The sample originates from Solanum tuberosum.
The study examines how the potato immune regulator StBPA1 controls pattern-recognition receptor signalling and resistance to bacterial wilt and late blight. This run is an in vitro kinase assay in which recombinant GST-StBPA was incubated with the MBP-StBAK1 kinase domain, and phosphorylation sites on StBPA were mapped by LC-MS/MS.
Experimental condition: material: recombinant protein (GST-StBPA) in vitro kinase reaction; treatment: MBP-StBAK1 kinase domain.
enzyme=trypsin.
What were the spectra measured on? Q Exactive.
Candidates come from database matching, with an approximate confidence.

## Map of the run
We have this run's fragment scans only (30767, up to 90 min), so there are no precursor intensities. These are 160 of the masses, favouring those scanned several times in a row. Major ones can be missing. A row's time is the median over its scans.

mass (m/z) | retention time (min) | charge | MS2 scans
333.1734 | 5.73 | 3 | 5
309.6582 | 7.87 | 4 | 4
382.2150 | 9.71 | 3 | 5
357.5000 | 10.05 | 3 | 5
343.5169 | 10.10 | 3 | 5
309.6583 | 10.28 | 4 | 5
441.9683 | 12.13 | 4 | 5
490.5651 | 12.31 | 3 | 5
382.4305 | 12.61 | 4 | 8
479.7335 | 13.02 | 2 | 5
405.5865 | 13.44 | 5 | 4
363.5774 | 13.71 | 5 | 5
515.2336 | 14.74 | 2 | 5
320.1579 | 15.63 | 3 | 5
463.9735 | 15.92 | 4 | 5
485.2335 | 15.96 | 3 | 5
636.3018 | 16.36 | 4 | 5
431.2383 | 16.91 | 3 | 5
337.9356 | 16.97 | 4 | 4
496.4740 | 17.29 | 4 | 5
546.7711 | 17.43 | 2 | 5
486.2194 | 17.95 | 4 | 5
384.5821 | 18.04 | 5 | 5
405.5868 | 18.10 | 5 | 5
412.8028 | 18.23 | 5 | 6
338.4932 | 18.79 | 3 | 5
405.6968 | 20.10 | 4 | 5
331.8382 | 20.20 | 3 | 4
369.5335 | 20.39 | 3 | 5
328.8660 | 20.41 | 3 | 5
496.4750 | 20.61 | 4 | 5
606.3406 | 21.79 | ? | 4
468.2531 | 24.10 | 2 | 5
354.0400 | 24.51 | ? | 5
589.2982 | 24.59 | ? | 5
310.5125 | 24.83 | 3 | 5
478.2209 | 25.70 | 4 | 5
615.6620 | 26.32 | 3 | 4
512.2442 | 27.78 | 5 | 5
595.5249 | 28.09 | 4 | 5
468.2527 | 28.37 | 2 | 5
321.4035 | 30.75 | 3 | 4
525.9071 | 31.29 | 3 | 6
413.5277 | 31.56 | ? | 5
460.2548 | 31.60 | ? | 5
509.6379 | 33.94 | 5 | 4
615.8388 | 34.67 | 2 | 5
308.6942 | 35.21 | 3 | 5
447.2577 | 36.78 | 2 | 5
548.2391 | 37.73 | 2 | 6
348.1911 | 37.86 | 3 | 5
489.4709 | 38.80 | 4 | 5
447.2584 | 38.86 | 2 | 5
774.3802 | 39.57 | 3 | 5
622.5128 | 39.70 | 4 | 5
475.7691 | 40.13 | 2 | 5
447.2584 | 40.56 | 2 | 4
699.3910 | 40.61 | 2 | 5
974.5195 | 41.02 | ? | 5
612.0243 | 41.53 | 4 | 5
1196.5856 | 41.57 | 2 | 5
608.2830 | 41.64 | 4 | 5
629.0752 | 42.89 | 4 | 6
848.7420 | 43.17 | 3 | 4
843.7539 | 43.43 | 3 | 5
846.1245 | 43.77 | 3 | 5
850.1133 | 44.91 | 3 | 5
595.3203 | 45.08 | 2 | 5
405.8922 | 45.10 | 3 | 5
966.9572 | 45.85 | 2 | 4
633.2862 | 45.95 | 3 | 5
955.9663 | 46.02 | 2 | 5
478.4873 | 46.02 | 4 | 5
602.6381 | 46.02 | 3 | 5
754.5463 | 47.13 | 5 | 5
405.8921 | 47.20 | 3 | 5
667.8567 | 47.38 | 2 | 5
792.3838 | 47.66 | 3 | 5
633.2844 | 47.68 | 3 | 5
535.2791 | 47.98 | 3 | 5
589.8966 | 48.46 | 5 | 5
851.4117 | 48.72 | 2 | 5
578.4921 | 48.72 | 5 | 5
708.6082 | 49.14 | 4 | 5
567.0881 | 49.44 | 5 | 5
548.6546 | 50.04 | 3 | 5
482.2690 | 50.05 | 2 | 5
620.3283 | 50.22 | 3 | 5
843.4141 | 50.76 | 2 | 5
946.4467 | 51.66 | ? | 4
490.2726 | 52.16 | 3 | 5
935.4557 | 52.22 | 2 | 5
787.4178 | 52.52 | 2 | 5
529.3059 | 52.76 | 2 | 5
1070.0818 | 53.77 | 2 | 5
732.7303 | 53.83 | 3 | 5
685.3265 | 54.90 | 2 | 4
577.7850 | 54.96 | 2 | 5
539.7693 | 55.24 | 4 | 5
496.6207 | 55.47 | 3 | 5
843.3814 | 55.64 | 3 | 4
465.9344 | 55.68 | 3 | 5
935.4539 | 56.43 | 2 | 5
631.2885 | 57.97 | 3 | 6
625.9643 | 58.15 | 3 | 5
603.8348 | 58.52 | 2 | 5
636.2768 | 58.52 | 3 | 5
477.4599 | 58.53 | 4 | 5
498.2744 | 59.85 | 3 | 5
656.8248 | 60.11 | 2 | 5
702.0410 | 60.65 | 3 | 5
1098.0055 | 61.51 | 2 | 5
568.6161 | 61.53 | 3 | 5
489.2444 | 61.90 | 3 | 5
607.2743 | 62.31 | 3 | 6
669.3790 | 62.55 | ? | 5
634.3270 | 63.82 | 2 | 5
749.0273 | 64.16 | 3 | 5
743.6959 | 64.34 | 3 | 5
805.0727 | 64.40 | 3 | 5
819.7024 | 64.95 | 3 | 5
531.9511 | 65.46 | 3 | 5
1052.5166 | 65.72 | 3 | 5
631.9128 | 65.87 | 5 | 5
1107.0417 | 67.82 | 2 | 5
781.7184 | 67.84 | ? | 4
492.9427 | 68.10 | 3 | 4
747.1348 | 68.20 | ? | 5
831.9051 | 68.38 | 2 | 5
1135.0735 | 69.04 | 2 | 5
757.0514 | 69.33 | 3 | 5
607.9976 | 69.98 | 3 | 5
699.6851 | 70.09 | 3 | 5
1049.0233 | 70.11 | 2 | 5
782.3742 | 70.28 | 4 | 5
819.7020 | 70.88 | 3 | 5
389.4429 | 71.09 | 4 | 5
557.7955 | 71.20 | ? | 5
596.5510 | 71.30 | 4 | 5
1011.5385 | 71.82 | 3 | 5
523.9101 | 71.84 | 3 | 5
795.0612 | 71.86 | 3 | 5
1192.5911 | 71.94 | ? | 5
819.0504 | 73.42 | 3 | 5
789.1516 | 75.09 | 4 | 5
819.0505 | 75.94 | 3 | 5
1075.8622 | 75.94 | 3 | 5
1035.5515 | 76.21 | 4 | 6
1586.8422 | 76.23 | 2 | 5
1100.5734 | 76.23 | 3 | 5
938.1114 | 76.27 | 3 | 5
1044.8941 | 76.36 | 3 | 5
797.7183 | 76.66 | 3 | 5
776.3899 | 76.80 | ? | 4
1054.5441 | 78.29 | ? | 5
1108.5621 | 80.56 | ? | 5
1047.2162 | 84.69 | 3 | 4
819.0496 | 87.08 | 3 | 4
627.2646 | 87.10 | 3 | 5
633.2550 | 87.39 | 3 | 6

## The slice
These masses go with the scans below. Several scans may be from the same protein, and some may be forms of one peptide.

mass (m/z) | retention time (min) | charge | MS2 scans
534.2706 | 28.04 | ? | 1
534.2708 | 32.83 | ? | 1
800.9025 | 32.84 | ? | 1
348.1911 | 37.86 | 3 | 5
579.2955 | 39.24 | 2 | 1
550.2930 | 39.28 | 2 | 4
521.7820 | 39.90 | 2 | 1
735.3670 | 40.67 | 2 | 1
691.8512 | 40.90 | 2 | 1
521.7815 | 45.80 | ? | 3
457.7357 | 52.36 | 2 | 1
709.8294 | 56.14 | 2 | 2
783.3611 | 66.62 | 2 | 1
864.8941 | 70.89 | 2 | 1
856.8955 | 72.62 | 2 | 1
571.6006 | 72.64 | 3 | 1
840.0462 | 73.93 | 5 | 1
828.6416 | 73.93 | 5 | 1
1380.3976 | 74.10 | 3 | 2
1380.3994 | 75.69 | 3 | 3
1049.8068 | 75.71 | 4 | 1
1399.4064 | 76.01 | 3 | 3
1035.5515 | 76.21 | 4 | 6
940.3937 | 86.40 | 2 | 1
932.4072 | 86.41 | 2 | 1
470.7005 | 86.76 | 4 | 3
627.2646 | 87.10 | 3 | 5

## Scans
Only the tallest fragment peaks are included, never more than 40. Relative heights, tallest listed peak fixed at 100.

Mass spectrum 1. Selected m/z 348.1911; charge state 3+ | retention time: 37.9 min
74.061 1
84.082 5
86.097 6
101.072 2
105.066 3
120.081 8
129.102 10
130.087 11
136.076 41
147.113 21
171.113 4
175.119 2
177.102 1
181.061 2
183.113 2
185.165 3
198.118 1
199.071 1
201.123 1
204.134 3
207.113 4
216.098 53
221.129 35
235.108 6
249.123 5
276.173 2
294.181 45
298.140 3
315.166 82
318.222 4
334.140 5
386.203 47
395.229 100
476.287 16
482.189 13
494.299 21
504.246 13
Peptide call: SQVAYVTFK (high, 99%)
Peak annotations:
74.061 1 y1++
84.082 5 imm. K-NH3
86.097 6 ?
101.072 2 imm. Q
105.066 3 ?
120.081 8 imm. F
129.102 10 y1-H2O
130.087 11 y1-NH3
136.076 41 imm. Y
147.113 21 y1
171.113 4 internal-VA
175.119 2 ?
177.102 1 ?
181.061 2 ?
183.113 2 internal-VT-H2O
185.165 3 ?
198.118 1 y3++
199.071 1 b2-NH3
201.123 1 internal-VT
204.134 3 ?
207.113 4 internal-AY-CO
216.098 53 b2
221.129 35 internal-TF-CO
235.108 6 internal-AY
249.123 5 internal-TF
276.173 2 y2-H2O
294.181 45 y2
298.140 3 b3-NH3
315.166 82 b3
318.222 4 ?
334.140 5 ?
386.203 47 b4
395.229 100 y3
476.287 16 y4-H2O
482.189 13 ?
494.299 21 y4
504.246 13 ?

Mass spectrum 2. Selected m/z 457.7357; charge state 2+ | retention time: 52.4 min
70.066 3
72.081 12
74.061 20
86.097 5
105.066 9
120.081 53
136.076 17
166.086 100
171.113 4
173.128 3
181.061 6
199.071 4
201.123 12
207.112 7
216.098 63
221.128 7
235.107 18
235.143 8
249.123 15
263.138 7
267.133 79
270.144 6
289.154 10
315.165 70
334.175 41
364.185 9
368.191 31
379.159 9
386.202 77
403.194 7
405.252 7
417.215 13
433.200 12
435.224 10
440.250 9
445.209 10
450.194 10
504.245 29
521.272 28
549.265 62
Against scan 1, this peptide measures about 128.09 Da lighter. The peaks in common include that scan's b2, b3 and b4. Shifted by that mass: that scan's y2 to 166.09 (y1 here), y3 to 267.13 (y2 here).
Peptide call: SQVAYVTF (high, 99%)
Peak annotations:
70.066 3 ?
72.081 12 imm. V
74.061 20 imm. T
86.097 5 ?
105.066 9 ?
120.081 53 imm. F
136.076 17 imm. Y
166.086 100 y1
171.113 4 internal-VA
173.128 3 internal-VT-CO
181.061 6 ?
199.071 4 b2-NH3
201.123 12 internal-VT
207.112 7 internal-AY-CO
216.098 63 b2
221.128 7 ?
235.107 18 internal-AY
235.143 8 internal-YV-CO
249.123 15 y2-H2O
263.138 7 internal-YV
267.133 79 y2
270.144 6 ?
289.154 10 ?
315.165 70 b3
334.175 41 internal-VAY
364.185 9 internal-YVT
368.191 31 b4-H2O
379.159 9 ?
386.202 77 b4
403.194 7 ?
405.252 7 ?
417.215 13 ?
433.200 12 ?
435.224 10 internal-AYVT
440.250 9 ?
445.209 10 ?
450.194 10 ?
504.245 29 ?
521.272 28 a5
549.265 62 b5

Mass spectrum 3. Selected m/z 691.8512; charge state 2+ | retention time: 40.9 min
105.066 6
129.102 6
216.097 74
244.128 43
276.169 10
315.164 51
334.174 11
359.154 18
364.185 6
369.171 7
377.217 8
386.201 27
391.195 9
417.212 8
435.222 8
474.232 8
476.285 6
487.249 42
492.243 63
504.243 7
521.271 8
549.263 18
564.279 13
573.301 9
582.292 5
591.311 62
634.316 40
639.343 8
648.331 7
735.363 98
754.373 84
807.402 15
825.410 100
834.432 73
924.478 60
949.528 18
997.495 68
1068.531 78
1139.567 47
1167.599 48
Against scan 1, this peptide measures about 340.14 Da heavier. The peaks in common include that scan's b2, b3 and b4. Moved by the same mass: scan 1's y1 to 487.25 (y4 here), y2 to 634.32 (y5 here), y3 to 735.36 (y6 here), y4 to 834.43 (y7 here).
Peptide call: SQVAYVTFKDPQ (high, 99%)
Peak annotations:
105.066 6 ?
129.102 6 ?
216.097 74 b2
244.128 43 y2
276.169 10 internal-FK
315.164 51 b3
334.174 11 internal-VAY
359.154 18 y3
364.185 6 internal-YVT
369.171 7 b4-NH3
377.217 8 internal-TFK
386.201 27 b4
391.195 9 internal-FKD
417.212 8 ?
435.222 8 internal-AYVT
474.232 8 ?
476.285 6 internal-VTFK
487.249 42 y4
492.243 63 internal-TFKD
504.243 7 ?
521.271 8 a5
549.263 18 b5
564.279 13 ?
573.301 9 ?
582.292 5 ?
591.311 62 ?
634.316 40 y5
639.343 8 ?
648.331 7 b6
735.363 98 y6
754.373 84 ?
807.402 15 ?
825.410 100 ?
834.432 73 y7
924.478 60 ?
949.528 18 ?
997.495 68 y8
1068.531 78 y9
1139.567 47 b10
1167.599 48 y10

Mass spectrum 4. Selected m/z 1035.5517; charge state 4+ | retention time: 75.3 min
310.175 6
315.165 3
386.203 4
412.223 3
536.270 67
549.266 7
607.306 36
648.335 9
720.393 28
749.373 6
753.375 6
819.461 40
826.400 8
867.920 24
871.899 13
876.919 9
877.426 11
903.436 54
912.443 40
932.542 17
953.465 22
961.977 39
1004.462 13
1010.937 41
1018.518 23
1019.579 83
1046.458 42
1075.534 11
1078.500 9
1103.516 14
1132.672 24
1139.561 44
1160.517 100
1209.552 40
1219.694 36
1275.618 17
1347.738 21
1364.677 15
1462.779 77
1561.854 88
Against scan 3, this peptide measures about 2756.49 Da heavier. Shared peaks include that scan's b3, b4, b5, b6 and b10.
Peptide call: SQVAYVTFKDPQSAETAVLLSGATIVDQSISIVLAPEYK (high, 99%)
Peak annotations:
310.175 6 y2
315.165 3 b3
386.203 4 b4
412.223 3 ?
536.270 67 y4
549.266 7 b5
607.306 36 y5
648.335 9 b6
720.393 28 y6
749.373 6 b7
753.375 6 b14-NH3++
819.461 40 y7
826.400 8 b15++
867.920 24 b16-H2O++
871.899 13 ?
876.919 9 b16++
877.426 11 b16++ 13C
903.436 54 b17-H2O++
912.443 40 b17++
932.542 17 y8
953.465 22 b18-NH3++
961.977 39 b18++
1004.462 13 ?
1010.937 41 ?
1018.518 23 b19++
1019.579 83 y9
1046.458 42 ?
1075.534 11 ?
1078.500 9 ?
1103.516 14 ?
1132.672 24 y10
1139.561 44 b10
1160.517 100 ?
1209.552 40 ?
1219.694 36 y11
1275.618 17 ?
1347.738 21 y12
1364.677 15 b12
1462.779 77 y13
1561.854 88 y14

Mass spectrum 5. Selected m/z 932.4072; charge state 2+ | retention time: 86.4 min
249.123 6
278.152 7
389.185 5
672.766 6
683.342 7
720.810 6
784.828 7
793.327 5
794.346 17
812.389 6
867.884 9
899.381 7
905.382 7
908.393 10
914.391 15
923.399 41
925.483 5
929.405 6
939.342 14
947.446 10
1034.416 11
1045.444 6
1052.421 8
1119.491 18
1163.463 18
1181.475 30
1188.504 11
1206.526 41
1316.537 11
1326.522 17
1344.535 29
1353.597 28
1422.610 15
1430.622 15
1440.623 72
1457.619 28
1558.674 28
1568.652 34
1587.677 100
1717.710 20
Peptide call: EFFSFSGDIEYLEMK and a sodium ion in place of a proton (+21.982 Da), position not fixed by the fragments (fairly high, 90%)
Peak annotations:
249.123 6 a2
278.152 7 y2
389.185 5 y3-H2O
672.766 6 ?
683.342 7 y5
720.810 6 y12++
784.828 7 ?
793.327 5 ?
794.346 17 y13++
812.389 6 y6
867.884 9 y14++
899.381 7 ?
905.382 7 ?
908.393 10 ?
914.391 15 ?
923.399 41 precursor-H2O++
925.483 5 y7
929.405 6 ?
939.342 14 b8
947.446 10 ?
1034.416 11 b9-H2O
1045.444 6 y8-NH3
1052.421 8 b9
1119.491 18 y9
1163.463 18 b10-H2O
1181.475 30 b10
1188.504 11 y10-H2O
1206.526 41 y10
1316.537 11 a11
1326.522 17 b11-H2O
1344.535 29 b11
1353.597 28 y11
1422.610 15 y12-H2O
1430.622 15 ?
1440.623 72 y12
1457.619 28 b12
1558.674 28 ?
1568.652 34 b13-H2O
1587.677 100 y13
1717.710 20 b14

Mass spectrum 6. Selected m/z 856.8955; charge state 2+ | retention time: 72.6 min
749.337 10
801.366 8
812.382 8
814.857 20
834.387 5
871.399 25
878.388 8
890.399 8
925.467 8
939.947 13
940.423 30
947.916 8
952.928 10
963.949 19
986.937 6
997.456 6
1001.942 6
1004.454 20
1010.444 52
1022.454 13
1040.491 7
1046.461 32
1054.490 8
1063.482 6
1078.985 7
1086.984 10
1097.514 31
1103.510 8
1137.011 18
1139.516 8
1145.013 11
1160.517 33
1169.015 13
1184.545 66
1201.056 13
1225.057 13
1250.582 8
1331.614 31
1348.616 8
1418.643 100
Peptide call: FFSFSGDIEYLEMK (high, 99%)
Peak annotations:
749.337 10 ?
801.366 8 ?
812.382 8 y6
814.857 20 ?
834.387 5 ?
871.399 25 ?
878.388 8 ?
890.399 8 ?
925.467 8 y7
939.947 13 ?
940.423 30 ?
947.916 8 ?
952.928 10 ?
963.949 19 ?
986.937 6 ?
997.456 6 ?
1001.942 6 ?
1004.454 20 ?
1010.444 52 ?
1022.454 13 ?
1040.491 7 y8
1046.461 32 ?
1054.490 8 ?
1063.482 6 ?
1078.985 7 ?
1086.984 10 ?
1097.514 31 y9
1103.510 8 ?
1137.011 18 ?
1139.516 8 ?
1145.013 11 ?
1160.517 33 ?
1169.015 13 ?
1184.545 66 y10
1201.056 13 ?
1225.057 13 ?
1250.582 8 ?
1331.614 31 y11
1348.616 8 ?
1418.643 100 y12

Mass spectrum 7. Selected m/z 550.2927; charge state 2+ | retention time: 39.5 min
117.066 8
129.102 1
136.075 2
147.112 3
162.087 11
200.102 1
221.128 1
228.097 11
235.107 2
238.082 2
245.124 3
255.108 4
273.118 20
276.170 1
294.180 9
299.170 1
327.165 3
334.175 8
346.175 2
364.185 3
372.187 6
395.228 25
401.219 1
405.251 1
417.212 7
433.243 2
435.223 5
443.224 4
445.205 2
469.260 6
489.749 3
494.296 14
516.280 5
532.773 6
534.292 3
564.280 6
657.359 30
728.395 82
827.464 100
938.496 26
Against scan 1, this peptide measures about 57.02 Da heavier. Shared peaks include scan 1's y1, y2, y3 and y4. Moved by the same mass: scan 1's b2 to 273.12, b3 to 372.19, b4 to 443.22.
Peptide call: [+57.0215]-SQVAYVTFK (medium, 75%) or other (very low, 25%)
Peak annotations:
117.066 8 a1
129.102 1 y1-H2O
136.075 2 imm. Y
147.112 3 y1
162.087 11 ?
200.102 1 ?
221.128 1 ?
228.097 11 ?
235.107 2 internal-AY
238.082 2 ?
245.124 3 a2
255.108 4 b2-H2O
273.118 20 b2
276.170 1 y2-H2O
294.180 9 y2
299.170 1 internal-QVA
327.165 3 ?
334.175 8 internal-VAY
346.175 2 internal-YVT-H2O
364.185 3 internal-YVT
372.187 6 b3
395.228 25 y3
401.219 1 ?
405.251 1 ?
417.212 7 ?
433.243 2 internal-VAYV
435.223 5 internal-AYVT
443.224 4 b4
445.205 2 ?
469.260 6 y8-H2O++
489.749 3 ?
494.296 14 y4
516.280 5 ?
532.773 6 ?
534.292 3 ?
564.280 6 ?
657.359 30 y5
728.395 82 y6
827.464 100 y7
938.496 26 y8-NH3

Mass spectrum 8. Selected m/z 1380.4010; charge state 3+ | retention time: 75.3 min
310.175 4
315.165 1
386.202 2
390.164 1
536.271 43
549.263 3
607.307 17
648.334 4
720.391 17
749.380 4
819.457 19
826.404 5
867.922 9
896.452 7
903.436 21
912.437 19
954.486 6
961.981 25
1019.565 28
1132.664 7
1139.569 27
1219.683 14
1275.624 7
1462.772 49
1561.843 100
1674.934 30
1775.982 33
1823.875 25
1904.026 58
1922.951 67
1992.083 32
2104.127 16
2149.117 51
Same neutral mass as scan 4, in a different charge state and at about the same time. Recurring here: that scan's y5, y6, y7, y9, y10, y11, y13 and y14.
Peptide call: SQVAYVTFKDPQSAETAVLLSGATIVDQSISIVLAPEYK (high, 99%)
Peak annotations:
310.175 4 y2
315.165 1 b3
386.202 2 b4
390.164 1 internal-PEY
536.271 43 y4
549.263 3 b5
607.307 17 y5
648.334 4 b6
720.391 17 y6
749.380 4 b7
819.457 19 y7
826.404 5 b15++
867.922 9 b16-H2O++
896.452 7 b8
903.436 21 b17-H2O++
912.437 19 b17++
954.486 6 ?
961.981 25 b18++
1019.565 28 y9
1132.664 7 y10
1139.569 27 b10
1219.683 14 y11
1275.624 7 ?
1462.772 49 y13
1561.843 100 y14
1674.934 30 y15
1775.982 33 y16
1823.875 25 b17
1904.026 58 y18
1922.951 67 b18
1992.083 32 ?
2104.127 16 y20
2149.117 51 b20

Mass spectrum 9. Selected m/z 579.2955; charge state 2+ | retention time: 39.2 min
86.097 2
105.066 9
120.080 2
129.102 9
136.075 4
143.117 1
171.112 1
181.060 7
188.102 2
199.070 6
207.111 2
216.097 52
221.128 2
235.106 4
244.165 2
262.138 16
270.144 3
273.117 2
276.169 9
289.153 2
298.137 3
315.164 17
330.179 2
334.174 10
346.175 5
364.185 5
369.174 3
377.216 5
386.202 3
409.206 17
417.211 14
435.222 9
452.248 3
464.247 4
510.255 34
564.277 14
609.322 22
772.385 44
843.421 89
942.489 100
Against scan 1, the neutral mass is about 115.02 Da heavier. Recurring here: that scan's b2, b3 and b4. Moved by the same mass: that scan's y1 to 262.14 (y2 here), y2 to 409.21 (y3 here), y3 to 510.26 (y4 here), y4 to 609.32 (y5 here).
Peptide call: SQVAYVTFKD (high, 99%)
Peak annotations:
86.097 2 ?
105.066 9 ?
120.080 2 imm. F
129.102 9 ?
136.075 4 imm. Y
143.117 1 internal-VA-CO
171.112 1 internal-VA
181.060 7 ?
188.102 2 a2
199.070 6 b2-NH3
207.111 2 internal-AY-CO
216.097 52 b2
221.128 2 ?
235.106 4 internal-AY
244.165 2 ?
262.138 16 y2
270.144 3 ?
273.117 2 ?
276.169 9 internal-FK
289.153 2 ?
298.137 3 b3-NH3
315.164 17 b3
330.179 2 ?
334.174 10 internal-VAY
346.175 5 internal-YVT-H2O
364.185 5 internal-YVT
369.174 3 b4-NH3
377.216 5 internal-TFK
386.202 3 b4
409.206 17 y3
417.211 14 ?
435.222 9 internal-AYVT
452.248 3 ?
464.247 4 ?
510.255 34 y4
564.277 14 ?
609.322 22 y5
772.385 44 y6
843.421 89 y7
942.489 100 y8

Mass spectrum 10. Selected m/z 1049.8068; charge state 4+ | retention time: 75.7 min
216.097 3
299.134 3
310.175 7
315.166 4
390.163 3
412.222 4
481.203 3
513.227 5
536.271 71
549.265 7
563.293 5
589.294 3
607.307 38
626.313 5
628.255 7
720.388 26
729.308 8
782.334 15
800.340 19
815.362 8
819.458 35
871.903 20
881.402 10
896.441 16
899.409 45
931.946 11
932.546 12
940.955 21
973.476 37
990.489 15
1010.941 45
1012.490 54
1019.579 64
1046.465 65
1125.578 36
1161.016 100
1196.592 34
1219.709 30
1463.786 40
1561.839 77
Peptide call: SQVAYVTFK[+57.0215]DPQSAETAVLLSGATIVDQSISIVLAPEYK (very low, 30%) or SQVAYVTFKD[+57.0215]PQSAETAVLLSGATIVDQSISIVLAPEYK (very low, 5%) or other (medium, 65%)
Peak annotations (top candidate):
216.097 3 b2
299.134 3 ?
310.175 7 y2
315.166 4 b3
390.163 3 internal-PEY
412.222 4 ?
481.203 3 ?
513.227 5 internal-PQSAE
536.271 71 y4
549.265 7 b5
563.293 5 ?
589.294 3 y5-H2O
607.307 38 y5
626.313 5 ?
628.255 7 ?
720.388 26 y6
729.308 8 ?
782.334 15 ?
800.340 19 ?
815.362 8 ?
819.458 35 y7
871.903 20 ?
881.402 10 ?
896.441 16 b8
899.409 45 ?
931.946 11 b17-H2O++
932.546 12 y8
940.955 21 b17++
973.476 37 ?
990.489 15 b18++
1010.941 45 ?
1012.490 54 ?
1019.579 64 y9
1046.465 65 ?
1125.578 36 ?
1161.016 100 ?
1196.592 34 b10
1219.709 30 ?
1463.786 40 ?
1561.839 77 y14

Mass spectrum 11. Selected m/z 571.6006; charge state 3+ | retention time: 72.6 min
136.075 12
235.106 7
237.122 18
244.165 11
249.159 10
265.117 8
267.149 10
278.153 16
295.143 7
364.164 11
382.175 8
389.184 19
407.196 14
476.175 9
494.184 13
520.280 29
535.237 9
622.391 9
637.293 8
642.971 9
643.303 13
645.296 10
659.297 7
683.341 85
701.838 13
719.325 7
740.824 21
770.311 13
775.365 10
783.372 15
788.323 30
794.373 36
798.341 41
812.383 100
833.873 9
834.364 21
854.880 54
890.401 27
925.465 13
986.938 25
Relative to scan 5, the neutral mass is about 151.02 Da lighter. Recurring here: that scan's y2, y5, y6 and y7. Shifted by that mass: that scan's b8 to 788.32 (b7 here).
Peptide call: FFSFSGDIEYLEMK (high, 99%)
Peak annotations:
136.075 12 imm. Y
235.106 7 internal-FS
237.122 18 ?
244.165 11 ?
249.159 10 ?
265.117 8 ?
267.149 10 a2
278.153 16 y2
295.143 7 b2
364.164 11 b3-H2O
382.175 8 b3
389.184 19 y3-H2O
407.196 14 y3
476.175 9 ?
494.184 13 ?
520.280 29 y4
535.237 9 internal-EYLE
622.391 9 ?
637.293 8 ?
642.971 9 ?
643.303 13 ?
645.296 10 ?
659.297 7 ?
683.341 85 y5
701.838 13 ?
719.325 7 ?
740.824 21 ?
770.311 13 b7-H2O
775.365 10 ?
783.372 15 ?
788.323 30 b7
794.373 36 y6-H2O
798.341 41 ?
812.383 100 y6
833.873 9 ?
834.364 21 ?
854.880 54 ?
890.401 27 ?
925.465 13 y7
986.938 25 ?

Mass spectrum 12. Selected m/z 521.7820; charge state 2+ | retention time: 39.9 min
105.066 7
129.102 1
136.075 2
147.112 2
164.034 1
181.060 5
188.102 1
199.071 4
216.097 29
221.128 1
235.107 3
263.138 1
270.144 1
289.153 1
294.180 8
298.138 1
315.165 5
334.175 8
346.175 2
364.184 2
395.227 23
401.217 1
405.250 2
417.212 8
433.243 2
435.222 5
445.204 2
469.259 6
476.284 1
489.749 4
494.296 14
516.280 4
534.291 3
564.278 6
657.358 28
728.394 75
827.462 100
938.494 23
The same neutral mass as scan 1, in a different charge state, but 2 min later. Shared peaks include scan 1's b2, b3, y1, y2, y3 and y4.
Peptide call: SQVAYVTFK (high, 99%)
Peak annotations:
105.066 7 ?
129.102 1 y1-H2O
136.075 2 imm. Y
147.112 2 y1
164.034 1 ?
181.060 5 ?
188.102 1 a2
199.071 4 b2-NH3
216.097 29 b2
221.128 1 ?
235.107 3 internal-AY
263.138 1 internal-YV
270.144 1 ?
289.153 1 ?
294.180 8 y2
298.138 1 b3-NH3
315.165 5 b3
334.175 8 internal-VAY
346.175 2 internal-YVT-H2O
364.184 2 internal-YVT
395.227 23 y3
401.217 1 ?
405.250 2 ?
417.212 8 ?
433.243 2 internal-VAYV
435.222 5 internal-AYVT
445.204 2 ?
469.259 6 y8-H2O++
476.284 1 y4-H2O
489.749 4 ?
494.296 14 y4
516.280 4 ?
534.291 3 ?
564.278 6 ?
657.358 28 y5
728.394 75 y6
827.462 100 y7
938.494 23 y8-NH3

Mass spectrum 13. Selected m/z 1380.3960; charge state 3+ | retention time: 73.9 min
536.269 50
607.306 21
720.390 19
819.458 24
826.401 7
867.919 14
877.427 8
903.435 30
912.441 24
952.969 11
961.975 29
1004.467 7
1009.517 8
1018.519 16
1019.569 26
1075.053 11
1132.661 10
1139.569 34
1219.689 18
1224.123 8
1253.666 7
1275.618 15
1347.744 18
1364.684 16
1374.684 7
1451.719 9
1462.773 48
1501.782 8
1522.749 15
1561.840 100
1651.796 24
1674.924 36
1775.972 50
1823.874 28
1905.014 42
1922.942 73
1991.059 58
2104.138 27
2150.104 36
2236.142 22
The same neutral mass as scan 4, at another charge. The peaks in common include scan 4's y6, y7, y9, y10, y11, y12, y13 and y14.
Peptide call: SQVAYVTFKDPQSAETAVLLSGATIVDQSISIVLAPEYK (high, 99%)
Peak annotations:
536.269 50 y4
607.306 21 y5
720.390 19 y6
819.458 24 y7
826.401 7 b15++
867.919 14 b16-H2O++
877.427 8 ?
903.435 30 b17-H2O++
912.441 24 b17++
952.969 11 b18-H2O++
961.975 29 b18++
1004.467 7 ?
1009.517 8 b19-H2O++
1018.519 16 b19++
1019.569 26 y9
1075.053 11 b20++
1132.661 10 y10
1139.569 34 b10
1219.689 18 y11
1224.123 8 b24-H2O++
1253.666 7 ?
1275.618 15 ?
1347.744 18 y12
1364.684 16 b12
1374.684 7 ?
1451.719 9 b13
1462.773 48 y13
1501.782 8 ?
1522.749 15 b14
1561.840 100 y14
1651.796 24 b15
1674.924 36 y15
1775.972 50 y16
1823.874 28 b17
1905.014 42 ?
1922.942 73 b18
1991.059 58 y19
2104.138 27 y20
2150.104 36 ?
2236.142 22 b21

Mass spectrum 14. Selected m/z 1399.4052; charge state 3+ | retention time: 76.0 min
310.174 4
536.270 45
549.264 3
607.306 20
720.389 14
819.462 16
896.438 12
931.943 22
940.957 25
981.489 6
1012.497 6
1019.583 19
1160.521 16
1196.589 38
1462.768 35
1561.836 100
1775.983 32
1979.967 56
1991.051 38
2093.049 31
Peptide call: SQVAYVTFK[+57.0215]DPQSAETAVLLSGATIVDQSISIVLAPEYK (very low, 30%) or SQVAYVTFKD[+57.0215]PQSAETAVLLSGATIVDQSISIVLAPEYK (very low, 5%) or other (medium, 65%)
Peak annotations (top candidate):
310.174 4 y2
536.270 45 y4
549.264 3 b5
607.306 20 y5
720.389 14 y6
819.462 16 y7
896.438 12 b8
931.943 22 b17-H2O++
940.957 25 b17++
981.489 6 b18-H2O++
1012.497 6 ?
1019.583 19 y9
1160.521 16 ?
1196.589 38 b10
1462.768 35 y13
1561.836 100 y14
1775.983 32 y16
1979.967 56 b18
1991.051 38 y19
2093.049 31 b19

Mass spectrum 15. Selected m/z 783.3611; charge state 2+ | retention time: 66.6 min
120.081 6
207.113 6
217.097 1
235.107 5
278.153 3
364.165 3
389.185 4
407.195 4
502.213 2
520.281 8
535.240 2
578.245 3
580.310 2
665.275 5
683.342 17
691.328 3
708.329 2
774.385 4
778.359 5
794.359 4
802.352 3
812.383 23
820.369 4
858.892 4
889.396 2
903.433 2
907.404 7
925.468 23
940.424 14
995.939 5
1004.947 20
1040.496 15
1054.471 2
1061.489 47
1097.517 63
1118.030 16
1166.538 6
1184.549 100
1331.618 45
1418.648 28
Compared with scan 6, this peptide measures about 147.07 Da lighter. The peaks in common include scan 6's y6, y7, y8, y9, y10, y11 and y12.
Peptide call: FSFSGDIEYLEMK (high, 99%)
Peak annotations:
120.081 6 imm. F
207.113 6 a2
217.097 1 b2-H2O
235.107 5 b2
278.153 3 y2
364.165 3 b3-H2O
389.185 4 y3-H2O
407.195 4 y3
502.213 2 ?
520.281 8 y4
535.240 2 internal-EYLE
578.245 3 ?
580.310 2 ?
665.275 5 ?
683.342 17 y5
691.328 3 ?
708.329 2 ?
774.385 4 ?
778.359 5 ?
794.359 4 ?
802.352 3 ?
812.383 23 y6
820.369 4 ?
858.892 4 ?
889.396 2 ?
903.433 2 ?
907.404 7 ?
925.468 23 y7
940.424 14 ?
995.939 5 ?
1004.947 20 ?
1040.496 15 y8
1054.471 2 ?
1061.489 47 ?
1097.517 63 y9
1118.030 16 ?
1166.538 6 y10-H2O
1184.549 100 y10
1331.618 45 y11
1418.648 28 y12

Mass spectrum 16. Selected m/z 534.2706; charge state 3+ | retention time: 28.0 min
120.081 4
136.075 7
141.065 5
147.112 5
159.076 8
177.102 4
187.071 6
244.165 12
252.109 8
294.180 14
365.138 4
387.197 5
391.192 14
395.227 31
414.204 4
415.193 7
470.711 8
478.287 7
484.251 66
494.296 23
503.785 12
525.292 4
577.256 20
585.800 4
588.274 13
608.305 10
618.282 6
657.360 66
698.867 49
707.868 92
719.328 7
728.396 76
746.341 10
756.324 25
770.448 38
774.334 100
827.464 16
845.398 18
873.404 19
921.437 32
Against scan 1, the neutral mass is about 558.24 Da heavier. The peaks in common include that scan's y1, y2, y3 and y4. Shifted by that mass: that scan's b2 to 774.33 (b7 here), b3 to 873.40 (b8 here).
Peptide call: GESERSQVAYVTFK (high, 99%)
Peak annotations:
120.081 4 imm. F
136.075 7 imm. Y
141.065 5 ?
147.112 5 y1
159.076 8 a2
177.102 4 ?
187.071 6 b2
244.165 12 ?
252.109 8 ?
294.180 14 y2
365.138 4 ?
387.197 5 ?
391.192 14 ?
395.227 31 y3
414.204 4 ?
415.193 7 ?
470.711 8 ?
478.287 7 ?
484.251 66 ?
494.296 23 y4
503.785 12 ?
525.292 4 ?
577.256 20 ?
585.800 4 ?
588.274 13 ?
608.305 10 ?
618.282 6 ?
657.360 66 y5
698.867 49 y12-H2O++
707.868 92 y12++
719.328 7 b13-NH3++
728.396 76 y6
746.341 10 a7
756.324 25 b7-H2O
770.448 38 ?
774.334 100 b7
827.464 16 y7
845.398 18 ?
873.404 19 b8
921.437 32 ?

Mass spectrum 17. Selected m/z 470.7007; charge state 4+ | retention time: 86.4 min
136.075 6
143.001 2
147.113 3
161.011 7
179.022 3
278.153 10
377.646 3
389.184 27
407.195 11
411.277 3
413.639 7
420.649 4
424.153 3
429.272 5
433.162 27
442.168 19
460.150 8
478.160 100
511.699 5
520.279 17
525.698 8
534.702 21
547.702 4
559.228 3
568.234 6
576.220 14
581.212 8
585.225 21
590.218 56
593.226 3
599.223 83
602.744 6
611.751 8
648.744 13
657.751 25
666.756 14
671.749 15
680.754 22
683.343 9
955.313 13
Against scan 5, this peptide measures about 15.97 Da heavier. Recurring here: scan 5's y2 and y5. Moved by the same mass: scan 5's b8 to 955.31.
Peptide call: EFFSFSGDIEYLEMK plus a calcium ion in place of two protons (+37.947 Da), site not determined (fairly high, 90%)
Peak annotations:
136.075 6 imm. Y
143.001 2 ?
147.113 3 y1
161.011 7 ?
179.022 3 ?
278.153 10 y2
377.646 3 ?
389.184 27 y3-H2O
407.195 11 y3
411.277 3 ?
413.639 7 ?
420.649 4 ?
424.153 3 ?
429.272 5 ?
433.162 27 ?
442.168 19 ?
460.150 8 ?
478.160 100 ?
511.699 5 ?
520.279 17 y4
525.698 8 ?
534.702 21 ?
547.702 4 ?
559.228 3 y9-H2O++
568.234 6 y9++
576.220 14 ?
581.212 8 ?
585.225 21 ?
590.218 56 ?
593.226 3 ?
599.223 83 ?
602.744 6 y10-H2O++
611.751 8 y10++
648.744 13 ?
657.751 25 ?
666.756 14 ?
671.749 15 ?
680.754 22 ?
683.343 9 y5
955.313 13 b8

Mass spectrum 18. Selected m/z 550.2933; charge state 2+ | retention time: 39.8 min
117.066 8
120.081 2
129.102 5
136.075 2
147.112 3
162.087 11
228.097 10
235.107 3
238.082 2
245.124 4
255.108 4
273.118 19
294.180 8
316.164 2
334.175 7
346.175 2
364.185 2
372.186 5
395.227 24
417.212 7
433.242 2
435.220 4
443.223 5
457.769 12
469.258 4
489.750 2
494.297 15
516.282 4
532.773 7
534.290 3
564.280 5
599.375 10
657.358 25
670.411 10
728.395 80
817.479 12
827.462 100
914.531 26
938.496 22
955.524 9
Against scan 1, this peptide measures about 57.02 Da heavier. The peaks in common include that scan's y1, y2, y3 and y4. Moved by the same mass: that scan's b2 to 273.12, b3 to 372.19, b4 to 443.22.
Peptide call: [+57.0215]-SQVAYVTFK (fairly high, 90%)
Peak annotations:
117.066 8 a1
120.081 2 imm. F
129.102 5 y1-H2O
136.075 2 imm. Y
147.112 3 y1
162.087 11 ?
228.097 10 ?
235.107 3 internal-AY
238.082 2 ?
245.124 4 a2
255.108 4 b2-H2O
273.118 19 b2
294.180 8 y2
316.164 2 ?
334.175 7 internal-VAY
346.175 2 internal-YVT-H2O
364.185 2 internal-YVT
372.186 5 b3
395.227 24 y3
417.212 7 ?
433.242 2 internal-VAYV
435.220 4 internal-AYVT
443.223 5 b4
457.769 12 ?
469.258 4 y8-H2O++
489.750 2 ?
494.297 15 y4
516.282 4 ?
532.773 7 ?
534.290 3 ?
564.280 5 ?
599.375 10 ?
657.358 25 y5
670.411 10 ?
728.395 80 y6
817.479 12 ?
827.462 100 y7
914.531 26 ?
938.496 22 y8-NH3
955.524 9 y8

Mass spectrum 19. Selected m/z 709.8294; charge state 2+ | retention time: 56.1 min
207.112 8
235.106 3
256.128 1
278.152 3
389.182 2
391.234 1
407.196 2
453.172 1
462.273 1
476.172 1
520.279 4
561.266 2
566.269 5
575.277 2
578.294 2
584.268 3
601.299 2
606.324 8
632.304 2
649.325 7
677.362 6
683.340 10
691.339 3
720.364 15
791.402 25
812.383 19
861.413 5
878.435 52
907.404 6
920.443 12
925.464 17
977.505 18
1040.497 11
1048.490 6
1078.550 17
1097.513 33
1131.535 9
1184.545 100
Relative to scan 15, the neutral mass is about 147.06 Da lighter. Shared peaks include scan 15's y3, y4, y5, y6, y7, y8, y9 and y10.
Peptide call: SFSGDIEYLEMK (high, 99%)
Peak annotations:
207.112 8 a2
235.106 3 b2
256.128 1 ?
278.152 3 y2
389.182 2 y3-H2O
391.234 1 ?
407.196 2 y3
453.172 1 ?
462.273 1 ?
476.172 1 b5-H2O
520.279 4 y4
561.266 2 ?
566.269 5 ?
575.277 2 ?
578.294 2 ?
584.268 3 y10-NH3++
601.299 2 ?
606.324 8 ?
632.304 2 ?
649.325 7 ?
677.362 6 ?
683.340 10 y5
691.339 3 ?
720.364 15 ?
791.402 25 ?
812.383 19 y6
861.413 5 ?
878.435 52 ?
907.404 6 ?
920.443 12 ?
925.464 17 y7
977.505 18 ?
1040.497 11 y8
1048.490 6 ?
1078.550 17 ?
1097.513 33 y9
1131.535 9 ?
1184.545 100 y10

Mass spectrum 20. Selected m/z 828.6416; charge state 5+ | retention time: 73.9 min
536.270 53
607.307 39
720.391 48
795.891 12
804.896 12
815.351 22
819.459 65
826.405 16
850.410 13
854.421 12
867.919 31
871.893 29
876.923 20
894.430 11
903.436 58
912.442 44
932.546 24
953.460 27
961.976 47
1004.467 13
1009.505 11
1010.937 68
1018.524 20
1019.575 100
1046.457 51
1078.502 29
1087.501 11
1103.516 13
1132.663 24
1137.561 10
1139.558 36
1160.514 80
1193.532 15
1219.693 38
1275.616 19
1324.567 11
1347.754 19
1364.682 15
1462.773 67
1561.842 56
Same neutral mass as scan 13, in a different charge state and at about the same time. The peaks in common include that scan's y6, y7, y9, y10, y11, y12, y13 and y14.
Peptide call: SQVAYVTFKDPQSAETAVLLSGATIVDQSISIVLAPEYK (fairly high, 90%)
Peak annotations:
536.270 53 y4
607.307 39 y5
720.391 48 y6
795.891 12 ?
804.896 12 ?
815.351 22 ?
819.459 65 y7
826.405 16 b15++
850.410 13 ?
854.421 12 ?
867.919 31 b16-H2O++
871.893 29 ?
876.923 20 b16++
894.430 11 ?
903.436 58 b17-H2O++
912.442 44 b17++
932.546 24 y8
953.460 27 b18-NH3++
961.976 47 b18++
1004.467 13 ?
1009.505 11 b19-H2O++
1010.937 68 ?
1018.524 20 b19++
1019.575 100 y9
1046.457 51 ?
1078.502 29 ?
1087.501 11 ?
1103.516 13 ?
1132.663 24 y10
1137.561 10 ?
1139.558 36 ?
1160.514 80 ?
1193.532 15 ?
1219.693 38 y11
1275.616 19 ?
1324.567 11 ?
1347.754 19 y12
1364.682 15 b12
1462.773 67 y13
1561.842 56 y14

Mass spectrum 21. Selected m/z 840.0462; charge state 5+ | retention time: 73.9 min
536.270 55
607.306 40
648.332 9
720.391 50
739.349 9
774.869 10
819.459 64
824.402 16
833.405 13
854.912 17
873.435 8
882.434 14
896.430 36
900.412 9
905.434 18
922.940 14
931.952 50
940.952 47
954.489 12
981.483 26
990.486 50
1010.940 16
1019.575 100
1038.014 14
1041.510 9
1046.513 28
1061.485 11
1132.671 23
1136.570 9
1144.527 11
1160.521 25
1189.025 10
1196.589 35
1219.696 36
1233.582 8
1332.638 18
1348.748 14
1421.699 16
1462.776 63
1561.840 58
Peptide call: SQVAYVTFK[+57.0215]DPQSAETAVLLSGATIVDQSISIVLAPEYK (very low, 30%) or SQVAYVTFKD[+57.0215]PQSAETAVLLSGATIVDQSISIVLAPEYK (very low, 5%) or other (medium, 65%)
Peak annotations (top candidate):
536.270 55 y4
607.306 40 y5
648.332 9 b6
720.391 50 y6
739.349 9 ?
774.869 10 ?
819.459 64 y7
824.402 16 ?
833.405 13 ?
854.912 17 b15++
873.435 8 ?
882.434 14 ?
896.430 36 b16-H2O++
900.412 9 ?
905.434 18 b16++
922.940 14 ?
931.952 50 b17-H2O++
940.952 47 b17++
954.489 12 ?
981.483 26 b18-H2O++
990.486 50 b18++
1010.940 16 ?
1019.575 100 y9
1038.014 14 b19-H2O++
1041.510 9 ?
1046.513 28 ?
1061.485 11 ?
1132.671 23 ?
1136.570 9 ?
1144.527 11 ?
1160.521 25 ?
1189.025 10 ?
1196.589 35 b10
1219.696 36 y11
1233.582 8 ?
1332.638 18 ?
1348.748 14 ?
1421.699 16 b12
1462.776 63 y13
1561.840 58 y14

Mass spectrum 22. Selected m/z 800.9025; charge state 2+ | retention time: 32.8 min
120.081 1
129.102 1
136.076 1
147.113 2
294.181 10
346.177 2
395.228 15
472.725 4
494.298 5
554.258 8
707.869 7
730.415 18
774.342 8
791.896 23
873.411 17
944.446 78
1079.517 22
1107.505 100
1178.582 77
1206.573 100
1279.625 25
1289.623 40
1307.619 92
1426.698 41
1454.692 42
The same neutral mass as scan 16, at another charge, but 5 min later. Recurring here: scan 16's b7, b8, y1, y2, y3, y4 and y12++.
Peptide call: GESERSQVAYVTFK (high, 99%)
Peak annotations:
120.081 1 imm. F
129.102 1 y1-H2O
136.076 1 imm. Y
147.113 2 y1
294.181 10 y2
346.177 2 ?
395.228 15 y3
472.725 4 b9++
494.298 5 y4
554.258 8 b10++
707.869 7 y12++
730.415 18 ?
774.342 8 b7
791.896 23 precursor-H2O++
873.411 17 b8
944.446 78 b9
1079.517 22 a10
1107.505 100 b10
1178.582 77 a11
1206.573 100 b11
1279.625 25 a12
1289.623 40 ?
1307.619 92 b12
1426.698 41 a13
1454.692 42 b13

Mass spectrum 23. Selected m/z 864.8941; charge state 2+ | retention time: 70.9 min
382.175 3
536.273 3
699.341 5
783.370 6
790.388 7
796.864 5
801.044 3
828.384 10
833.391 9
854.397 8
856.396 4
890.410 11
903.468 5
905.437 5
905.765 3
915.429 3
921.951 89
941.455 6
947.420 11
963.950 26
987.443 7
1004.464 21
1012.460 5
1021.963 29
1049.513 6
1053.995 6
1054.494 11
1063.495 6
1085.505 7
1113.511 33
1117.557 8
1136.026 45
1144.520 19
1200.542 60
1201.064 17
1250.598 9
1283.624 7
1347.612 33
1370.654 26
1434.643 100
Compared with scan 11, the neutral mass is about 15.99 Da heavier. Recurring here: scan 11's b3. Moved by the same mass: that scan's y4 to 536.27, y5 to 699.34, y6 to 828.38, y7 to 941.46.
Peptide call: FFSFSGDIEYLEM[+15.9949]K (high, 99%)
Peak annotations:
382.175 3 b3
536.273 3 y4
699.341 5 y5
783.370 6 ?
790.388 7 ?
796.864 5 ?
801.044 3 ?
828.384 10 y6
833.391 9 ?
854.397 8 ?
856.396 4 ?
890.410 11 ?
903.468 5 ?
905.437 5 ?
905.765 3 ?
915.429 3 ?
921.951 89 ?
941.455 6 y7
947.420 11 ?
963.950 26 ?
987.443 7 ?
1004.464 21 ?
1012.460 5 ?
1021.963 29 ?
1049.513 6 y9-CH4SO
1053.995 6 ?
1054.494 11 ?
1063.495 6 ?
1085.505 7 ?
1113.511 33 y9
1117.557 8 ?
1136.026 45 ?
1144.520 19 ?
1200.542 60 y10
1201.064 17 ?
1250.598 9 ?
1283.624 7 ?
1347.612 33 y11
1370.654 26 ?
1434.643 100 y12

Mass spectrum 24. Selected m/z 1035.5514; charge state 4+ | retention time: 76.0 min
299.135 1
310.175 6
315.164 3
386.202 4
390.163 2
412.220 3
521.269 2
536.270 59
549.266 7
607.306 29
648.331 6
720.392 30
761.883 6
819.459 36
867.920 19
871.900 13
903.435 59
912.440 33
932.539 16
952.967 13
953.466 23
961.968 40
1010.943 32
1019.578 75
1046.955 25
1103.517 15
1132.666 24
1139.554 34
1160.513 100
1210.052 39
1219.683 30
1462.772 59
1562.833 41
Same precursor as scan 4. Shared peaks include that scan's y5, y6, y7, y8, y9, y10, y11 and y13.
Peptide call: SQVAYVTFKDPQSAETAVLLSGATIVDQSISIVLAPEYK (fairly high, 90%)
Peak annotations:
299.135 1 ?
310.175 6 y2
315.164 3 b3
386.202 4 b4
390.163 2 internal-PEY
412.220 3 ?
521.269 2 a5
536.270 59 y4
549.266 7 b5
607.306 29 y5
648.331 6 b6
720.392 30 y6
761.883 6 b14++
819.459 36 y7
867.920 19 b16-H2O++
871.900 13 ?
903.435 59 b17-H2O++
912.440 33 b17++
932.539 16 y8
952.967 13 b18-H2O++
953.466 23 b18-NH3++
961.968 40 b18++
1010.943 32 ?
1019.578 75 y9
1046.955 25 ?
1103.517 15 ?
1132.666 24 y10
1139.554 34 b10
1160.513 100 ?
1210.052 39 ?
1219.683 30 y11
1462.772 59 y13
1562.833 41 ?

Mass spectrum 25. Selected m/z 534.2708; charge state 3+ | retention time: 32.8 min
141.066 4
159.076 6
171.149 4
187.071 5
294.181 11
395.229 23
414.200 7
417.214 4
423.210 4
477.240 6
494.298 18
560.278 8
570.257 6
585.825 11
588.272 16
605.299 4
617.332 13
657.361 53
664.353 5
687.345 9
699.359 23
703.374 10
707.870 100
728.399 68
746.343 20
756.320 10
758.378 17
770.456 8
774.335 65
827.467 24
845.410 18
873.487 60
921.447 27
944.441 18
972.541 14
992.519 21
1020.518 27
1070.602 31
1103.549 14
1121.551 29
The same neutral mass as scan 22, at another charge and at about the same time. Shared peaks include that scan's b7, b9, y2, y3, y4 and y12++.
Peptide call: GESERSQVAYVTFK (high, 99%)
Peak annotations:
141.066 4 ?
159.076 6 a2
171.149 4 ?
187.071 5 b2
294.181 11 y2
395.229 23 y3
414.200 7 ?
417.214 4 ?
423.210 4 ?
477.240 6 ?
494.298 18 y4
560.278 8 ?
570.257 6 ?
585.825 11 ?
588.272 16 ?
605.299 4 ?
617.332 13 ?
657.361 53 y5
664.353 5 y11++
687.345 9 ?
699.359 23 y12-NH3++
703.374 10 ?
707.870 100 y12++
728.399 68 y6
746.343 20 a7
756.320 10 b7-H2O
758.378 17 ?
770.456 8 ?
774.335 65 b7
827.467 24 y7
845.410 18 ?
873.487 60 ?
921.447 27 ?
944.441 18 b9
972.541 14 ?
992.519 21 ?
1020.518 27 ?
1070.602 31 ?
1103.549 14 ?
1121.551 29 ?

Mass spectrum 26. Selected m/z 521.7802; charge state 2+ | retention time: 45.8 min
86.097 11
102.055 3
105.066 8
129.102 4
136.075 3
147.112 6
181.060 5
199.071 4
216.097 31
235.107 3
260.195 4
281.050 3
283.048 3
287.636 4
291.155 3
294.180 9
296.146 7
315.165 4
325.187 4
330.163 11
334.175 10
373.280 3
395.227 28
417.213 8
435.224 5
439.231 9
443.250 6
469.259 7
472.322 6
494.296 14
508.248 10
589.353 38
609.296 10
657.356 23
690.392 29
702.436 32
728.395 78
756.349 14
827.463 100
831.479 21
Same precursor as scan 12, but 6 min later. Recurring here: that scan's b3, y1, y2, y3, y4, y5, y6 and y7.
Peptide call: SQVAYVTFK (high, 99%)
Peak annotations:
86.097 11 ?
102.055 3 ?
105.066 8 ?
129.102 4 y1-H2O
136.075 3 imm. Y
147.112 6 y1
181.060 5 ?
199.071 4 b2-NH3
216.097 31 b2
235.107 3 internal-AY
260.195 4 ?
281.050 3 ?
283.048 3 ?
287.636 4 ?
291.155 3 ?
294.180 9 y2
296.146 7 ?
315.165 4 b3
325.187 4 ?
330.163 11 ?
334.175 10 internal-VAY
373.280 3 ?
395.227 28 y3
417.213 8 ?
435.224 5 internal-AYVT
439.231 9 ?
443.250 6 ?
469.259 7 y8-H2O++
472.322 6 ?
494.296 14 y4
508.248 10 ?
589.353 38 ?
609.296 10 ?
657.356 23 y5
690.392 29 ?
702.436 32 ?
728.395 78 y6
756.349 14 ?
827.463 100 y7
831.479 21 ?

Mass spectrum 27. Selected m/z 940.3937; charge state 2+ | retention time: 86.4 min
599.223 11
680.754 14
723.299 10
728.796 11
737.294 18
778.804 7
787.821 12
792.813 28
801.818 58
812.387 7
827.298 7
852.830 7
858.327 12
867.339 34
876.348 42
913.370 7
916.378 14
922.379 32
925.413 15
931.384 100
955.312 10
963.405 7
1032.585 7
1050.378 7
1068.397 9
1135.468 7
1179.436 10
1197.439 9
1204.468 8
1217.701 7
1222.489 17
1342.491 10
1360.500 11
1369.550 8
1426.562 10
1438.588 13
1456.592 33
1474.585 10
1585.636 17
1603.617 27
Relative to scan 5, the neutral mass is about 15.97 Da heavier. Recurring here: scan 5's y6. Shifted by that mass: scan 5's b8 to 955.31, b9 to 1068.40, b10 to 1197.44, b11 to 1360.50, y9 to 1135.47.
Peptide call: EFFSFSGDIEYLEMK plus a calcium ion in place of two protons (+37.947 Da), site not determined (fairly high, 90%)
Peak annotations:
599.223 11 ?
680.754 14 ?
723.299 10 ?
728.796 11 y12++
737.294 18 ?
778.804 7 ?
787.821 12 ?
792.813 28 ?
801.818 58 ?
812.387 7 y6
827.298 7 ?
852.830 7 ?
858.327 12 ?
867.339 34 ?
876.348 42 ?
913.370 7 ?
916.378 14 ?
922.379 32 ?
925.413 15 ?
931.384 100 precursor-H2O++
955.312 10 b8
963.405 7 ?
1032.585 7 ?
1050.378 7 b9-H2O
1068.397 9 b9
1135.468 7 y9
1179.436 10 b10-H2O
1197.439 9 b10
1204.468 8 y10-H2O
1217.701 7 ?
1222.489 17 y10
1342.491 10 b11-H2O
1360.500 11 b11
1369.550 8 y11
1426.562 10 ?
1438.588 13 y12-H2O
1456.592 33 y12
1474.585 10 ?
1585.636 17 y13-H2O
1603.617 27 ?

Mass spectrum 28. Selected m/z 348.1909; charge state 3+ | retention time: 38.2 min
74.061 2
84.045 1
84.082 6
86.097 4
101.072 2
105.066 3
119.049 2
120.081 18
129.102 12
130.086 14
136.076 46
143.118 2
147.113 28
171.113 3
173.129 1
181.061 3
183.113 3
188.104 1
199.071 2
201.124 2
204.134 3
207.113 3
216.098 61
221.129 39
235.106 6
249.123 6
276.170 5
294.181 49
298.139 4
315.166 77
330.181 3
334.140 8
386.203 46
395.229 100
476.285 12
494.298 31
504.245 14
The same precursor as scan 1 and at about the same time. Recurring here: scan 1's b2, b3, b4, y1, y1++, y2, y3 and y4.
Peptide call: SQVAYVTFK (high, 99%)
Peak annotations:
74.061 2 y1++
84.045 1 imm. Q-NH3
84.082 6 imm. K-NH3
86.097 4 ?
101.072 2 imm. Q
105.066 3 ?
119.049 2 ?
120.081 18 imm. F
129.102 12 y1-H2O
130.086 14 y1-NH3
136.076 46 imm. Y
143.118 2 internal-VA-CO
147.113 28 y1
171.113 3 internal-VA
173.129 1 internal-VT-CO
181.061 3 ?
183.113 3 internal-VT-H2O
188.104 1 a2
199.071 2 b2-NH3
201.124 2 internal-VT
204.134 3 ?
207.113 3 internal-AY-CO
216.098 61 b2
221.129 39 internal-TF-CO
235.106 6 internal-AY
249.123 6 internal-TF
276.170 5 y2-H2O
294.181 49 y2
298.139 4 b3-NH3
315.166 77 b3
330.181 3 ?
334.140 8 ?
386.203 46 b4
395.229 100 y3
476.285 12 y4-H2O
494.298 31 y4
504.245 14 ?

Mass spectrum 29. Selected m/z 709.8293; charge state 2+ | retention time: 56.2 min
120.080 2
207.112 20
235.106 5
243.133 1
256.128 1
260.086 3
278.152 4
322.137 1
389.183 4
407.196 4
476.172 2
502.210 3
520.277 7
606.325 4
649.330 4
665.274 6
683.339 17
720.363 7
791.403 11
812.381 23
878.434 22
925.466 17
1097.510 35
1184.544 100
The same precursor as scan 19 and at about the same time. Recurring here: scan 19's y2, y3, y4, y5, y6, y7, y9 and y10.
Peptide call: SFSGDIEYLEMK (high, 99%)
Peak annotations:
120.080 2 imm. F
207.112 20 a2
235.106 5 b2
243.133 1 internal-IE
256.128 1 ?
260.086 3 internal-SGD
278.152 4 y2
322.137 1 b3
389.183 4 y3-H2O
407.196 4 y3
476.172 2 b5-H2O
502.210 3 ?
520.277 7 y4
606.325 4 ?
649.330 4 ?
665.274 6 ?
683.339 17 y5
720.363 7 ?
791.403 11 ?
812.381 23 y6
878.434 22 ?
925.466 17 y7
1097.510 35 y9
1184.544 100 y10

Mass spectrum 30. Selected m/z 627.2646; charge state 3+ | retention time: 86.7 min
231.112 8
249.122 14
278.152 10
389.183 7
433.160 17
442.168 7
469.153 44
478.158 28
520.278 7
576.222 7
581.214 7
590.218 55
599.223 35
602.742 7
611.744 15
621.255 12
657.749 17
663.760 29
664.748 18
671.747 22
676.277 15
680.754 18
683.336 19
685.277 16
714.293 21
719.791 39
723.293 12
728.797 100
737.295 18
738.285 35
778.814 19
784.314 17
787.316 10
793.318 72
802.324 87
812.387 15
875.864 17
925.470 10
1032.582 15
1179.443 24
The same neutral mass as scan 17, at another charge and at about the same time. The peaks in common include that scan's y2, y4, y5 and y10++.
Peptide call: EFFSFSGDIEYLEMK with a calcium ion in place of two protons (+37.947 Da) (unlocalised) (fairly high, 90%)
Peak annotations:
231.112 8 ?
249.122 14 a2
278.152 10 y2
389.183 7 y3-H2O
433.160 17 ?
442.168 7 ?
469.153 44 ?
478.158 28 ?
520.278 7 y4
576.222 7 ?
581.214 7 ?
590.218 55 ?
599.223 35 ?
602.742 7 y10-H2O++
611.744 15 y10++
621.255 12 precursor-H2O+++
657.749 17 ?
663.760 29 ?
664.748 18 ?
671.747 22 ?
676.277 15 y11-H2O++
680.754 18 ?
683.336 19 y5
685.277 16 y11++
714.293 21 ?
719.791 39 y12-H2O++
723.293 12 ?
728.797 100 y12++
737.295 18 ?
738.285 35 ?
778.814 19 ?
784.314 17 b7-H2O
787.316 10 ?
793.318 72 y13-H2O++
802.324 87 y13++
812.387 15 y6
875.864 17 y14++
925.470 10 y7
1032.582 15 ?
1179.443 24 b10-H2O

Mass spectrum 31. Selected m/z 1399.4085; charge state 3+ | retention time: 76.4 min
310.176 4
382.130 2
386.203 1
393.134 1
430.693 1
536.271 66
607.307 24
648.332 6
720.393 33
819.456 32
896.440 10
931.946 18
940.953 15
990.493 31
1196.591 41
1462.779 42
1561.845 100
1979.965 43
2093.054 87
Peptide call: SQVAYVTFK[+57.0215]DPQSAETAVLLSGATIVDQSISIVLAPEYK (very low, 30%) or SQVAYVTFKD[+57.0215]PQSAETAVLLSGATIVDQSISIVLAPEYK (very low, 5%) or other (medium, 65%)
Peak annotations (top candidate):
310.176 4 y2
382.130 2 ?
386.203 1 b4
393.134 1 ?
430.693 1 ?
536.271 66 y4
607.307 24 y5
648.332 6 b6
720.393 33 y6
819.456 32 y7
896.440 10 ?
931.946 18 b17-H2O++
940.953 15 b17++
990.493 31 b18++
1196.591 41 b10
1462.779 42 y13
1561.845 100 y14
1979.965 43 b18
2093.054 87 b19

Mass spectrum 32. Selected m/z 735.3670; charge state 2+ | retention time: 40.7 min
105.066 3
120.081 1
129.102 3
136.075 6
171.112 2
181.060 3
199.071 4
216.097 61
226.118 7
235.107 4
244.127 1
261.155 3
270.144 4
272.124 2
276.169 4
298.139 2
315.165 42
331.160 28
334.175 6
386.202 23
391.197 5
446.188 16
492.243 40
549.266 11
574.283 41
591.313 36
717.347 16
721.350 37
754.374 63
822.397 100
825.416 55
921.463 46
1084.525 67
Relative to scan 3, the neutral mass is about 87.03 Da heavier. Recurring here: scan 3's b2, b3, b4 and b5. Moved by the same mass: that scan's y2 to 331.16 (y3 here), y3 to 446.19 (y4 here), y4 to 574.28 (y5 here), y5 to 721.35 (y6 here), y6 to 822.40 (y7 here).
Peptide call: SQVAYVTFKDPQS (high, 99%)
Peak annotations:
105.066 3 ?
120.081 1 imm. F
129.102 3 ?
136.075 6 imm. Y
171.112 2 internal-VA
181.060 3 ?
199.071 4 b2-NH3
216.097 61 b2
226.118 7 internal-PQ
235.107 4 internal-AY
244.127 1 internal-KD
261.155 3 ?
270.144 4 ?
272.124 2 ?
276.169 4 internal-FK
298.139 2 b3-NH3
315.165 42 b3
331.160 28 y3
334.175 6 internal-VAY
386.202 23 b4
391.197 5 internal-FKD
446.188 16 y4
492.243 40 internal-TFKD
549.266 11 b5
574.283 41 y5
591.313 36 ?
717.347 16 ?
721.350 37 y6
754.374 63 ?
822.397 100 y7
825.416 55 ?
921.463 46 y8
1084.525 67 y9

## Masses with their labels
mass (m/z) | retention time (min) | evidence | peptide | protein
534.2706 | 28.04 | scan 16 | GESERSQVAYVTFK | Nucleic acid binding protein (M1CKN2)
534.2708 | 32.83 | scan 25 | GESERSQVAYVTFK | Nucleic acid binding protein (M1CKN2)
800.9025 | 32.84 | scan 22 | GESERSQVAYVTFK | Nucleic acid binding protein (M1CKN2)
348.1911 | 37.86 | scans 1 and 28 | SQVAYVTFK | Nucleic acid binding protein (M1CKN2)
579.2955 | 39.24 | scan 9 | SQVAYVTFKD | Nucleic acid binding protein (M1CKN2)
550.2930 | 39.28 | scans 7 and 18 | [+57.0215]-SQVAYVTFK | Nucleic acid binding protein (M1CKN2)
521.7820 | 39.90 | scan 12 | SQVAYVTFK | Nucleic acid binding protein (M1CKN2)
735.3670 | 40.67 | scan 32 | SQVAYVTFKDPQS | Nucleic acid binding protein (M1CKN2)
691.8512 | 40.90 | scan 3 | SQVAYVTFKDPQ | Nucleic acid binding protein (M1CKN2)
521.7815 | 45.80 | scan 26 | SQVAYVTFK | Nucleic acid binding protein (M1CKN2)
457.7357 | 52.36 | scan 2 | SQVAYVTF | Nucleic acid binding protein (M1CKN2)
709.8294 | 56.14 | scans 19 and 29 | SFSGDIEYLEMK | Nucleic acid binding protein (M1CKN2)
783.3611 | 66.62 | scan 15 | FSFSGDIEYLEMK | Nucleic acid binding protein (M1CKN2)
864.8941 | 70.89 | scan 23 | FFSFSGDIEYLEM[+15.9949]K | Nucleic acid binding protein (M1CKN2)
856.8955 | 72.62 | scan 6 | FFSFSGDIEYLEMK | Nucleic acid binding protein (M1CKN2)
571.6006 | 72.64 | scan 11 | FFSFSGDIEYLEMK | Nucleic acid binding protein (M1CKN2)
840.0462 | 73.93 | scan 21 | SQVAYVTFK[+57.0215]DPQSAETAVLLSGATIVDQSISIVLAPEYK (only a guess) | Nucleic acid binding protein (M1CKN2), if the peptide is right
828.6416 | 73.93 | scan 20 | SQVAYVTFKDPQSAETAVLLSGATIVDQSISIVLAPEYK | Nucleic acid binding protein (M1CKN2)
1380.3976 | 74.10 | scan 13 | SQVAYVTFKDPQSAETAVLLSGATIVDQSISIVLAPEYK | Nucleic acid binding protein (M1CKN2)
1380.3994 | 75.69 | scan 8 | SQVAYVTFKDPQSAETAVLLSGATIVDQSISIVLAPEYK | Nucleic acid binding protein (M1CKN2)
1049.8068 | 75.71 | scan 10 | SQVAYVTFK[+57.0215]DPQSAETAVLLSGATIVDQSISIVLAPEYK (only a guess) | Nucleic acid binding protein (M1CKN2), if the peptide is right
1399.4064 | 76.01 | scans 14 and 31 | SQVAYVTFK[+57.0215]DPQSAETAVLLSGATIVDQSISIVLAPEYK (only a guess) | Nucleic acid binding protein (M1CKN2), if the peptide is right
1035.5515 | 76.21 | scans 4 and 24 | SQVAYVTFKDPQSAETAVLLSGATIVDQSISIVLAPEYK | Nucleic acid binding protein (M1CKN2)
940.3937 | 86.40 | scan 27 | EFFSFSGDIEYLEMK with a calcium ion in place of two protons (+37.947 Da); the site is not settled | Nucleic acid binding protein (M1CKN2)
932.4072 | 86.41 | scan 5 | EFFSFSGDIEYLEMK + a sodium ion in place of a proton (+21.982 Da) (site open) | Nucleic acid binding protein (M1CKN2)
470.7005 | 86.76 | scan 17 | EFFSFSGDIEYLEMK with a calcium ion in place of two protons (+37.947 Da); the site is not settled | Nucleic acid binding protein (M1CKN2)
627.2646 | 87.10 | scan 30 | EFFSFSGDIEYLEMK and a calcium ion in place of two protons (+37.947 Da), position not fixed by the fragments | Nucleic acid binding protein (M1CKN2)

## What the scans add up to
- Scans 1, 2, 3, 4, 5, 6, 8, 9, 11, 12, 13, 15, 16, 17, 18, 19, 20, 22, 23, 24, 25, 26, 27, 28, 29, 30 and 32: 11 peptides of Nucleic acid binding protein (LOC102601596, M1CKN2). These scans cover residues 22-80 of its 340 residues. Scans 7, 10, 14, 21 and 31 may belong here too.